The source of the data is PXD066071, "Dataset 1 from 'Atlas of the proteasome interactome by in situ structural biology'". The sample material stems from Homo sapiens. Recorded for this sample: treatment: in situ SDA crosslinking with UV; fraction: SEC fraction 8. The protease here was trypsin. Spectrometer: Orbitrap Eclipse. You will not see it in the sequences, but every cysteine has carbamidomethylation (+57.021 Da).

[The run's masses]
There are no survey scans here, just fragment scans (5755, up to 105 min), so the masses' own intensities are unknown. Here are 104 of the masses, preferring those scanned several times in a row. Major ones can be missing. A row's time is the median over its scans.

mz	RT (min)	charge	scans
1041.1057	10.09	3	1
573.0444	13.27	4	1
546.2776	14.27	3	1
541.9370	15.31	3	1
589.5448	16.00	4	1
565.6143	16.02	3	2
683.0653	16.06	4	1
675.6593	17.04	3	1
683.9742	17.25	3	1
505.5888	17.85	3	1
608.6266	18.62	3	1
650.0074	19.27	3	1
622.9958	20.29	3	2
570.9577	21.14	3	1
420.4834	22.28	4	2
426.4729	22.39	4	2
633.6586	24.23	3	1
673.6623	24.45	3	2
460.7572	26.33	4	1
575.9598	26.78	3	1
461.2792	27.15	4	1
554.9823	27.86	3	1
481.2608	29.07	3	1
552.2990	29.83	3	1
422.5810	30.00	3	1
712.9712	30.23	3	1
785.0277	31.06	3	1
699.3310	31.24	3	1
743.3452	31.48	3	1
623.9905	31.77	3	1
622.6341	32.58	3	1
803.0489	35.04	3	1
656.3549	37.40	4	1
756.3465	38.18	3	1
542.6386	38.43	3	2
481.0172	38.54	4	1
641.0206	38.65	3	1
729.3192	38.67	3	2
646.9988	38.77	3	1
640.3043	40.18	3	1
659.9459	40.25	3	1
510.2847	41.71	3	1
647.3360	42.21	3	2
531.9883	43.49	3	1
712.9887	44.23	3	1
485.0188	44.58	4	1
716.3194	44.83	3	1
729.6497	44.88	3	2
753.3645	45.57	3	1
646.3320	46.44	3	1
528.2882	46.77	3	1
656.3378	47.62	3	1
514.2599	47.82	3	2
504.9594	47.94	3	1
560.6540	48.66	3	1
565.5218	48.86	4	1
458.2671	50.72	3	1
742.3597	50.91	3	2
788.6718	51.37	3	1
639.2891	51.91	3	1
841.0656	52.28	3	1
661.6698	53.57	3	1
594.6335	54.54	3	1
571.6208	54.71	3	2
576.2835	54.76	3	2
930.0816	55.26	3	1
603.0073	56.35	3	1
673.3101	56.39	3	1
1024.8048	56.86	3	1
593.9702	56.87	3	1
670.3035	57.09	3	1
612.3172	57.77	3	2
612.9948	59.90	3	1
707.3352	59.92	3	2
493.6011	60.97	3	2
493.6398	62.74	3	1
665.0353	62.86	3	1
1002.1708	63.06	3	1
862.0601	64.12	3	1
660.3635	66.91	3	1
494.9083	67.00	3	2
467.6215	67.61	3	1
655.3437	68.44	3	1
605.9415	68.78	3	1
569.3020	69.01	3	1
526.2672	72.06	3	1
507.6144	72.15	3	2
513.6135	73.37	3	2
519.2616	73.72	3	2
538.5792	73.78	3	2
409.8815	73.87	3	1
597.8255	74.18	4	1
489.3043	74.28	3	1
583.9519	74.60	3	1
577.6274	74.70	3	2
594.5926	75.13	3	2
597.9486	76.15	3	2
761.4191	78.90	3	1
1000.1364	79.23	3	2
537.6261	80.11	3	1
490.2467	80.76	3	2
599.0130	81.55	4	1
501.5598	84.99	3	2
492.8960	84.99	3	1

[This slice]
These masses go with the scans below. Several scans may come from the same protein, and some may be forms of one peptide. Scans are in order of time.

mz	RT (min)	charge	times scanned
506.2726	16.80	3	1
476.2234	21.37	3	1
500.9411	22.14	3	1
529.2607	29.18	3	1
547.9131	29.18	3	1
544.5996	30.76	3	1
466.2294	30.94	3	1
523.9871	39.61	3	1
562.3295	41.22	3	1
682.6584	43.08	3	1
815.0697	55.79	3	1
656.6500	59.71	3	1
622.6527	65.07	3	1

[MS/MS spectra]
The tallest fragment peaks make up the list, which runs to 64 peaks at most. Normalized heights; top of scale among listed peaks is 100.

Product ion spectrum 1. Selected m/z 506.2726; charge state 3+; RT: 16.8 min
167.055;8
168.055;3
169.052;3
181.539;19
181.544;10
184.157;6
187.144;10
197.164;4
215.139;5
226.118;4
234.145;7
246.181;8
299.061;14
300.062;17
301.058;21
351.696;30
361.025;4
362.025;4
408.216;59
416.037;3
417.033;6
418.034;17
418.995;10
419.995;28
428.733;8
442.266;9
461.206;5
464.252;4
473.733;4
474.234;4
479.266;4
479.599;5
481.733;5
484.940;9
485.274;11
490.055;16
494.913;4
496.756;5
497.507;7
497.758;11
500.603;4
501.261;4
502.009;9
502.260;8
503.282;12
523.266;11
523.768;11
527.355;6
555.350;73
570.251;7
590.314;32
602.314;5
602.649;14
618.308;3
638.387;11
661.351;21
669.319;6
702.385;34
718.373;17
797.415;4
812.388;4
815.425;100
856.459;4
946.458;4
Rank 1: KIAELM[Oxidation]PGASGAEVK (secure, 99%)
Fragment ions: [(246.181, "y2"), (503.282, "y5"), (590.314, "y6"), (661.351, "y7"), (718.373, "y8"), (815.425, "y9"), (408.216, "y9++"), (481.733, "y10++"), (442.266, "b4"), (555.350, "b5"), (702.385, "b6"), (351.696, "b6++"), (856.459, "b8"), (428.733, "b8++"), (464.252, "b9++"), (485.274, "y5-H2O"), (797.415, "y9-H2O"), (638.387, "b6-CH4SO"), (527.355, "a5"), (484.940, "parent-CH4SO+++"), (226.118, "int PGA"), (461.206, "int AELM[Oxidation]")]

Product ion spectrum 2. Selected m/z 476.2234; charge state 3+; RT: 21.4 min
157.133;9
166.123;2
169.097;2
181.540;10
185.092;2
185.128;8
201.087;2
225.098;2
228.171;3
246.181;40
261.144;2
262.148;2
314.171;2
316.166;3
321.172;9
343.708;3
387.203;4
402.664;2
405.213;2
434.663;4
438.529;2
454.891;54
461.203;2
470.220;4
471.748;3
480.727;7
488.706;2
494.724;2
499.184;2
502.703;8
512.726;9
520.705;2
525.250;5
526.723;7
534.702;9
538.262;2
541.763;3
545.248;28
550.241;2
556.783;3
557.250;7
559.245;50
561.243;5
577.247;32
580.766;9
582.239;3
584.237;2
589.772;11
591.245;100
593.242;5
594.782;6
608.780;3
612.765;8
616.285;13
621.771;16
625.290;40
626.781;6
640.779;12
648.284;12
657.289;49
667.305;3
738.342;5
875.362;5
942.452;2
Rank 1: unidentified

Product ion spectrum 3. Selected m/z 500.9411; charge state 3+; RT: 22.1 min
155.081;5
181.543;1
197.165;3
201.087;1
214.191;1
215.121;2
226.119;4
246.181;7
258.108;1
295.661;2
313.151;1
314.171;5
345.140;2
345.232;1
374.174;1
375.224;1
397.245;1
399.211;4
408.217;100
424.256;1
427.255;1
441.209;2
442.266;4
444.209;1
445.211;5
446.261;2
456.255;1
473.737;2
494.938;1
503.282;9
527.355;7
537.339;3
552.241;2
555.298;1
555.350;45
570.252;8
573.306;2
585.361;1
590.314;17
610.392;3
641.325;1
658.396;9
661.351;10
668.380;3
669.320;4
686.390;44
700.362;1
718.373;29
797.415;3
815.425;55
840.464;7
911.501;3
Against scan 1, this peptide measures about 15.99 Da lighter. Recurring here: scan 1's b5, y2, y5, y6, y7, y8, y9 and y9++. Moved by the same mass, divided by the ion's charge: that scan's b6 to 686.390, b8 to 840.464, b9++ to 456.255, y10++ to 473.737.
Rank 1: KIAELMPGASGAEVK (secure, 99%)
Fragment ions: [(246.181, "y2"), (375.224, "y3"), (446.261, "y4"), (503.282, "y5"), (590.314, "y6"), (295.661, "y6++"), (661.351, "y7"), (718.373, "y8"), (815.425, "y9"), (408.217, "y9++"), (473.737, "y10++"), (442.266, "b4"), (555.350, "b5"), (686.390, "b6"), (840.464, "b8"), (911.501, "b9"), (456.255, "b9++"), (215.121, "y4-NH3++"), (700.362, "y8-H2O"), (797.415, "y9-H2O"), (399.211, "y9-H2O++"), (424.256, "b4-H2O"), (537.339, "b5-H2O"), (668.380, "b6-H2O"), (214.191, "a2"), (527.355, "a5"), (658.396, "a6"), (494.938, "parent-H2O+++"), (155.081, "int PG"), (201.087, "int AE"), (226.119, "int PGA"), (258.108, "int GAE"), (313.151, "int PGAS"), (314.171, "int IAE"), (345.140, "int SGAE"), (374.174, "int ELM"), (427.255, "int IAEL"), (441.209, "int PGASGA"), (445.211, "int AELM")]

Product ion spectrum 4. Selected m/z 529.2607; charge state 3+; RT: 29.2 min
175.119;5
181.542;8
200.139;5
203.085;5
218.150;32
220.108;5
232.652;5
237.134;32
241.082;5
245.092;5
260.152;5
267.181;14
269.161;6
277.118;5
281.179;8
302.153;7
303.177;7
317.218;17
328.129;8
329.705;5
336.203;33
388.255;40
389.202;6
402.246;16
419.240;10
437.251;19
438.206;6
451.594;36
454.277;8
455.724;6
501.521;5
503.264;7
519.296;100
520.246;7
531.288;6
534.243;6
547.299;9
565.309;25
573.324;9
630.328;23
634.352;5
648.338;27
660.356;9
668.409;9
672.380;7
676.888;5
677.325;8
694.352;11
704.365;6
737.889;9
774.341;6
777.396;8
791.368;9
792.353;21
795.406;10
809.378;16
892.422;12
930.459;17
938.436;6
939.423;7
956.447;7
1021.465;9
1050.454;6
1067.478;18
Rank 1: VHVTQEDFE[Dehydrated]MAVAK (uncertain, 55%); else VHVTQED[Dehydrated]FEMAVAK (outside chance, 25%)
Localization is not certain.
Fragment ions (first sequence): [(218.150, "y2"), (317.218, "y3"), (388.255, "y4"), (519.296, "y5"), (260.152, "y5++"), (630.328, "y6"), (777.396, "y7"), (389.202, "y7++"), (892.422, "y8"), (1021.465, "y9"), (237.134, "b2"), (336.203, "b3"), (437.251, "b4"), (565.309, "b5"), (694.352, "b6"), (809.378, "b7"), (956.447, "b8"), (1067.478, "b9"), (534.243, "b9++"), (200.139, "y2-H2O"), (438.206, "y8-NH3++"), (419.240, "b4-H2O"), (547.299, "b5-H2O"), (677.325, "b6-NH3"), (791.368, "b7-H2O"), (792.353, "b7-NH3"), (938.436, "b8-H2O"), (939.423, "b8-NH3"), (1050.454, "b9-NH3"), (203.085, "int MA"), (302.153, "int MAV")]

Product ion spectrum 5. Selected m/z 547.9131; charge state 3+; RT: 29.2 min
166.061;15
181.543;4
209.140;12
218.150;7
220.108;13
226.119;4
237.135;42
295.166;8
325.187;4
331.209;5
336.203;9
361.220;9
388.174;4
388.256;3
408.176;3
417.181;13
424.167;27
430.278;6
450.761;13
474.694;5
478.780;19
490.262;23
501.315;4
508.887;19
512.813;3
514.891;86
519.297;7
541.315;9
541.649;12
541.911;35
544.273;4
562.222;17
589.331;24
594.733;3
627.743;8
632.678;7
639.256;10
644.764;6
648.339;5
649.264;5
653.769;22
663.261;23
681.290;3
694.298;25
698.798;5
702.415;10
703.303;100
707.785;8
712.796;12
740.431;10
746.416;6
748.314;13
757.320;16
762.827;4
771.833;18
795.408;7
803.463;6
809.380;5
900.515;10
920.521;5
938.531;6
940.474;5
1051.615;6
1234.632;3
Rank 1: VHVTQEDFEMAVAK with a calcium ion in place of two protons (+37.947 Da) (unlocalised) (probable, 90%)
Fragment ions: [(218.150, "y2"), (388.256, "y4"), (519.297, "y5"), (648.339, "y6"), (795.408, "y7"), (474.694, "y8++"), (653.769, "y11++"), (703.303, "y12++"), (771.833, "y13++"), (514.891, "y13+++"), (237.135, "b2"), (336.203, "b3"), (424.167, "b7++"), (562.222, "b9++"), (627.743, "b10++"), (663.261, "b11++"), (712.796, "b12++"), (748.314, "b13++"), (594.733, "y10-NH3++"), (644.764, "y11-H2O++"), (694.298, "y12-H2O++"), (762.827, "y13-H2O++"), (209.140, "a2"), (541.911, "parent-H2O+++")]

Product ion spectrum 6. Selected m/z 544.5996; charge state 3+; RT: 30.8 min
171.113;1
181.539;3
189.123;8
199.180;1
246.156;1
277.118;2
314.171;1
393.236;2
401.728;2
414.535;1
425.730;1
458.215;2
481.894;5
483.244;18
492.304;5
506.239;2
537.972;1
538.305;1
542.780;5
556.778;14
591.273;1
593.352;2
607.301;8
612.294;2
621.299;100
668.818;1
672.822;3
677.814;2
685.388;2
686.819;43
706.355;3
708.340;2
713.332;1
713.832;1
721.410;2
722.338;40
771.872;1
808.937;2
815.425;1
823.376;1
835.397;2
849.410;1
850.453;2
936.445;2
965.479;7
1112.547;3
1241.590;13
Rank 1: RVHVTQEDFEMAVA (secure, 99%)
Fragment ions: [(189.123, "y2"), (393.236, "b3"), (492.304, "b4"), (593.352, "b5"), (721.410, "b6"), (850.453, "b7"), (425.730, "b7++"), (965.479, "b8"), (483.244, "b8++"), (1112.547, "b9"), (556.778, "b9++"), (1241.590, "b10"), (621.299, "b10++"), (686.819, "b11++"), (722.338, "b12++"), (771.872, "b13++"), (171.113, "y2-H2O"), (612.294, "b10-H2O++"), (677.814, "b11-H2O++"), (713.332, "b12-H2O++"), (277.118, "int FE"), (713.832, "b12-H2O++ isotope")]

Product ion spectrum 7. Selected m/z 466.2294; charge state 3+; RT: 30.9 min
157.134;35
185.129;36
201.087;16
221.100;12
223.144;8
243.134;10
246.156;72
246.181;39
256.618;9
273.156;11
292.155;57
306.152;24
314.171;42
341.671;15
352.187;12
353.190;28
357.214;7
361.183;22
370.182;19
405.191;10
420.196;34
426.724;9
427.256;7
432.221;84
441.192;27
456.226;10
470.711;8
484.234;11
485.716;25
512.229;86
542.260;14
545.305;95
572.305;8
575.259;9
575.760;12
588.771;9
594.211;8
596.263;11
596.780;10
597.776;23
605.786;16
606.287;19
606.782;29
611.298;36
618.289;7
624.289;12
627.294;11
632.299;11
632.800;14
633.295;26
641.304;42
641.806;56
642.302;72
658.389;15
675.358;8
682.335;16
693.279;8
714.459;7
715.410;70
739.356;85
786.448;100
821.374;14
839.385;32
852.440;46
Rank 1: IAELMPGASGAEVK + an aluminium ion in place of three protons (+23.958 Da) (site open) (uncertain, 40%)
Fragment ions: [(246.181, "y2"), (839.385, "y9"), (420.196, "y9++"), (485.716, "y10++"), (542.260, "y11++"), (606.782, "y12++"), (642.302, "y13++"), (185.129, "b2"), (314.171, "b3"), (427.256, "b4"), (596.263, "y6-H2O"), (821.374, "y9-H2O"), (597.776, "y12-H2O++"), (633.295, "y13-H2O++"), (157.134, "a2")]

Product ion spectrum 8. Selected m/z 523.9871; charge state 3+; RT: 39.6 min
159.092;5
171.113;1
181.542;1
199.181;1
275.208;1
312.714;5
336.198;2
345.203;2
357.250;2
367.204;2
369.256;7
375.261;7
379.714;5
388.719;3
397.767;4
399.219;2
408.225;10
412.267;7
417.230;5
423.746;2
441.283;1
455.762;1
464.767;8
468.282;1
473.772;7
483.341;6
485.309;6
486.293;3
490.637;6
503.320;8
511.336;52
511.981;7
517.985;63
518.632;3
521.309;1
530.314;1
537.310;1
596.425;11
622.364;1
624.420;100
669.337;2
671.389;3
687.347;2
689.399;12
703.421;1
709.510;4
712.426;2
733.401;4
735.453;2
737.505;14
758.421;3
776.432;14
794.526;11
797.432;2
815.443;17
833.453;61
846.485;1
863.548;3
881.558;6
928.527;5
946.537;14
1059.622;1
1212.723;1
Rank 1: VLAINILGRFLLNN (uncertain, 55%)
Fragment ions: [(776.432, "y6"), (388.719, "y6++"), (833.453, "y7"), (417.230, "y7++"), (946.537, "y8"), (473.772, "y8++"), (1059.622, "y9"), (530.314, "y9++"), (171.113, "int LG")]

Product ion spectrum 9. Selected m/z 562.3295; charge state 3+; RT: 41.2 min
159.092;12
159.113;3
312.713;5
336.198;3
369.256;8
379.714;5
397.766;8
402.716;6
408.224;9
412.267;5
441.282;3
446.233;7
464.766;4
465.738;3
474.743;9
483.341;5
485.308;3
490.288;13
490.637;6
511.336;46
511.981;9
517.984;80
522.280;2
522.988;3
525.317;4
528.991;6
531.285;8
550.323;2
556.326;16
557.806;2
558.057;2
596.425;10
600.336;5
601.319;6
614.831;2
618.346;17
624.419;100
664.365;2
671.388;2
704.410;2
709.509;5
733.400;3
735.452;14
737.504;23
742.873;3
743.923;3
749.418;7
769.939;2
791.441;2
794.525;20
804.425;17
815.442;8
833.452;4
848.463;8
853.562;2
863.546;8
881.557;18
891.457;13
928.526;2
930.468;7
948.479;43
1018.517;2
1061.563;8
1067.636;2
Rank 1: VLAINILGRFLLNND (outside chance, 30%)
Fragment ions: [(891.457, "y7"), (446.233, "y7++"), (948.479, "y8"), (474.743, "y8++"), (1061.563, "y9"), (531.285, "y9++"), (930.468, "y8-H2O"), (465.738, "y8-H2O++"), (522.280, "y9-H2O++")]

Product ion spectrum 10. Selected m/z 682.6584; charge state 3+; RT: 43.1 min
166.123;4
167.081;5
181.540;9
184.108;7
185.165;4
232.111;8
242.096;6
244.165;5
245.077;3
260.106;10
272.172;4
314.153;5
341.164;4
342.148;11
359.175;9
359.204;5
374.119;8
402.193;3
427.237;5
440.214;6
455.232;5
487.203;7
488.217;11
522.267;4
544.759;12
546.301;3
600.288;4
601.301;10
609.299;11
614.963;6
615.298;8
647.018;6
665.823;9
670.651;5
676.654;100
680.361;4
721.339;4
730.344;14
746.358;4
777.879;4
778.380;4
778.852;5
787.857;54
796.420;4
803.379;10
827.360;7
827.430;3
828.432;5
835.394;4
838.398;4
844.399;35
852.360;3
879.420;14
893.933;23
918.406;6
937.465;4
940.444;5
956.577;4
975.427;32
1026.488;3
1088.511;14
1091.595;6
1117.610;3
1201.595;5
Rank 1: QMVIDEELLGDGHSYSPR (secure, 99%)
Fragment ions: [(272.172, "y2"), (359.204, "y3"), (522.267, "y4"), (609.299, "y5"), (746.358, "y6"), (803.379, "y7"), (402.193, "y7++"), (918.406, "y8"), (975.427, "y9"), (488.217, "y9++"), (1088.511, "y10"), (544.759, "y10++"), (1201.595, "y11"), (601.301, "y11++"), (665.823, "y12++"), (730.344, "y13++"), (787.857, "y14++"), (893.933, "y16++"), (260.106, "b2"), (359.175, "b3"), (721.339, "y13-H2O++"), (778.852, "y14-H2O++"), (242.096, "b2-H2O"), (341.164, "b3-H2O"), (342.148, "b3-NH3"), (455.232, "b4-NH3"), (827.360, "b7-H2O"), (940.444, "b8-H2O"), (232.111, "a2"), (676.654, "parent-H2O+++"), (245.077, "int DE"), (374.119, "int DEE"), (487.203, "int IDEE")]

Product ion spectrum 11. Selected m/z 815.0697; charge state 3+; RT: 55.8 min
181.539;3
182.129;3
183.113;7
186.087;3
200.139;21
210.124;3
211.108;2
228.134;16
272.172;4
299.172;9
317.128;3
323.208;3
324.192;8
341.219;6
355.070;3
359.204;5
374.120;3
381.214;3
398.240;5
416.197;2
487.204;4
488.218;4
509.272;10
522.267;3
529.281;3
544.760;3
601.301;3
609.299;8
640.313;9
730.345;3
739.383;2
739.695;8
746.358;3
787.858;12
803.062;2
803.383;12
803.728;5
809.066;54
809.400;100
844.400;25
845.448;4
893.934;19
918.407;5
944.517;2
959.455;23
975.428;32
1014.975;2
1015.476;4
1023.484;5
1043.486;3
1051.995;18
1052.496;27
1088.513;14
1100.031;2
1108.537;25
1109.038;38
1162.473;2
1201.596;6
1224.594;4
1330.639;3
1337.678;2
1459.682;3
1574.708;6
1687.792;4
Relative to scan 10, this peptide measures about 397.23 Da heavier. The peaks in common include that scan's y9++, y10, y10++, y11, y11++, y13++, y14++ and y16++.
Rank 1: QVLGQMVIDEELLGDGHSYSPR (secure, 99%)
Fragment ions: [(272.172, "y2"), (359.204, "y3"), (522.267, "y4"), (609.299, "y5"), (746.358, "y6"), (803.383, "y7"), (918.407, "y8"), (975.428, "y9"), (488.218, "y9++"), (1088.513, "y10"), (544.760, "y10++"), (1201.596, "y11"), (601.301, "y11++"), (1330.639, "y12"), (1459.682, "y13"), (730.345, "y13++"), (1574.708, "y14"), (787.858, "y14++"), (1687.792, "y15"), (844.400, "y15++"), (893.934, "y16++"), (959.455, "y17++"), (1023.484, "y18++"), (1051.995, "y19++"), (1108.537, "y20++"), (228.134, "b2"), (341.219, "b3"), (398.240, "b4"), (1014.975, "y18-NH3++"), (1043.486, "y19-NH3++"), (1100.031, "y20-NH3++"), (210.124, "b2-H2O"), (211.108, "b2-NH3"), (323.208, "b3-H2O"), (324.192, "b3-NH3"), (381.214, "b4-NH3"), (509.272, "b5-NH3"), (640.313, "b6-NH3"), (739.383, "b7-NH3"), (1224.594, "b11-H2O"), (1337.678, "b12-H2O"), (200.139, "a2"), (809.066, "parent-H2O+++"), (809.400, "parent-NH3+++"), (186.087, "int GQ"), (299.172, "int LGQ"), (317.128, "int GQM"), (374.120, "int DEE"), (416.197, "int GQMV"), (487.204, "int IDEE"), (1015.476, "y18-NH3++ isotope"), (1052.496, "y19++ isotope"), (1109.038, "y20++ isotope")]

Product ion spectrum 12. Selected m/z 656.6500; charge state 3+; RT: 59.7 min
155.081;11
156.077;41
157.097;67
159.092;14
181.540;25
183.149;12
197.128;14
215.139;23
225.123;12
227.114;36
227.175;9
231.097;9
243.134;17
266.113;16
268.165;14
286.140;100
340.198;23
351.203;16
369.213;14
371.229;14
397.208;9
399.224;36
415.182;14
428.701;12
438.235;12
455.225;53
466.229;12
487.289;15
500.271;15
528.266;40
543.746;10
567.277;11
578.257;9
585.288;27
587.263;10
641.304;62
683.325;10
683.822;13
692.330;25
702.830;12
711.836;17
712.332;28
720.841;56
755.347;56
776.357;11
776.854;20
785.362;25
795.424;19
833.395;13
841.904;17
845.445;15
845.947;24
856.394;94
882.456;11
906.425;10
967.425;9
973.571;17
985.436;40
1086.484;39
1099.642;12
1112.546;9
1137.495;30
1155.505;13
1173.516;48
Rank 1: GVEIEGPLSTETNWDIAH (secure, 99%)
Fragment ions: [(156.077, "y1"), (227.114, "y2"), (340.198, "y3"), (455.225, "y4"), (641.304, "y5"), (755.347, "y6"), (856.394, "y7"), (428.701, "y7++"), (985.436, "y8"), (1086.484, "y9"), (543.746, "y9++"), (1173.516, "y10"), (587.263, "y10++"), (692.330, "y12++"), (720.841, "y13++"), (785.362, "y14++"), (841.904, "y15++"), (906.425, "y16++"), (157.097, "b2"), (286.140, "b3"), (399.224, "b4"), (528.266, "b5"), (585.288, "b6"), (795.424, "b8"), (882.456, "b9"), (1112.546, "b11"), (967.425, "y8-H2O"), (1155.505, "y10-H2O"), (578.257, "y10-H2O++"), (683.325, "y12-H2O++"), (683.822, "y12-NH3++"), (711.836, "y13-H2O++"), (712.332, "y13-NH3++"), (776.357, "y14-H2O++"), (776.854, "y14-NH3++"), (833.395, "y15-NH3++"), (567.277, "b6-H2O"), (371.229, "a4"), (500.271, "a5"), (155.081, "int GP"), (215.139, "int EI-CO"), (225.123, "int EI-H2O"), (231.097, "int TE"), (243.134, "int EI"), (268.165, "int GPL"), (397.208, "int IEGP"), (159.092, "imm. W")]

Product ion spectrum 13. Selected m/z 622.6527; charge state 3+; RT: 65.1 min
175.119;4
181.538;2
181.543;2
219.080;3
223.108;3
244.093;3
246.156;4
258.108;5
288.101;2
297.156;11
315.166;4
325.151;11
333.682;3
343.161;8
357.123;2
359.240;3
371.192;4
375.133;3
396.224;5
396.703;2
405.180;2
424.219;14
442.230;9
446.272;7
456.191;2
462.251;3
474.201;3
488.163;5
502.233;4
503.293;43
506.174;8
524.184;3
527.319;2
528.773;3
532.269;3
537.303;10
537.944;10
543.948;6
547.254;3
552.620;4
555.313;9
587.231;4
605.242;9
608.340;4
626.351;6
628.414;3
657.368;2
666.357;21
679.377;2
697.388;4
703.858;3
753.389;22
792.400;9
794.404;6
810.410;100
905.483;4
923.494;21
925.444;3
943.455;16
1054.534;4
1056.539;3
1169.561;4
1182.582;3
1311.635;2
Rank 1: EGGVVIAADMLGSYGSLAR (secure, 99%)
Fragment ions: [(175.119, "y1"), (246.156, "y2"), (359.240, "y3"), (446.272, "y4"), (503.293, "y5"), (666.357, "y6"), (333.682, "y6++"), (753.389, "y7"), (810.410, "y8"), (923.494, "y9"), (462.251, "y9++"), (1054.534, "y10"), (1169.561, "y11"), (1311.635, "y13"), (244.093, "b3"), (343.161, "b4"), (442.230, "b5"), (555.313, "b6"), (626.351, "b7"), (697.388, "b8"), (943.455, "b10"), (1056.539, "b11"), (792.400, "y8-H2O"), (396.703, "y8-H2O++"), (905.483, "y9-H2O"), (703.858, "y14-H2O++"), (325.151, "b4-H2O"), (424.219, "b5-H2O"), (537.303, "b6-H2O"), (608.340, "b7-H2O"), (679.377, "b8-H2O"), (794.404, "b9-H2O"), (925.444, "b10-H2O"), (1182.582, "b13-H2O"), (315.166, "a4"), (527.319, "a6"), (258.108, "int AAD"), (371.192, "int IAAD")]

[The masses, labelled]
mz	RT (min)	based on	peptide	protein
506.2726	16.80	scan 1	KIAELM[Oxidation]PGASGAEVK	PSMC5
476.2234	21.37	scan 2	no label	-
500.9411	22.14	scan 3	KIAELMPGASGAEVK	PSMC5
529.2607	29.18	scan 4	VHVTQEDFE[Dehydrated]MAVAK (uncertain)	PSMC5, if the peptide is right
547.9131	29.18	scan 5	VHVTQEDFEMAVAK, carrying a calcium ion in place of two protons (+37.947 Da) at an undetermined site	PSMC5
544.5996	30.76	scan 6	RVHVTQEDFEMAVA	PSMC5
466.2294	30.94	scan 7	IAELMPGASGAEVK + an aluminium ion in place of three protons (+23.958 Da) (site open) (only a guess)	PSMC5, if the peptide is right
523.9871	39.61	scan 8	VLAINILGRFLLNN (uncertain)	AP1G1, if the peptide is right
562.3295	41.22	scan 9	VLAINILGRFLLNND (only a guess)	AP1G1, if the peptide is right
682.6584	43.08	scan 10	QMVIDEELLGDGHSYSPR	PSMB4
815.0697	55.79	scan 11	QVLGQMVIDEELLGDGHSYSPR	PSMB4
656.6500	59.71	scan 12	GVEIEGPLSTETNWDIAH	PSMB4
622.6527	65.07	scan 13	EGGVVIAADMLGSYGSLAR	PSMB4

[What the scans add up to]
- Scans 1, 3, 5 and 6: 3 peptides of 26S proteasome regulatory subunit 8 (PSMC5, P62195). These scans cover residues 346-360 and 375-389 of its 406 residues. Scans 4 and 7 may belong here too.
- Scans 10, 11, 12 and 13: 4 peptides of Proteasome subunit beta type-4 (PSMB4, P28070). These scans cover residues 62-80, 110-131 and 241-258 of its 264 residues.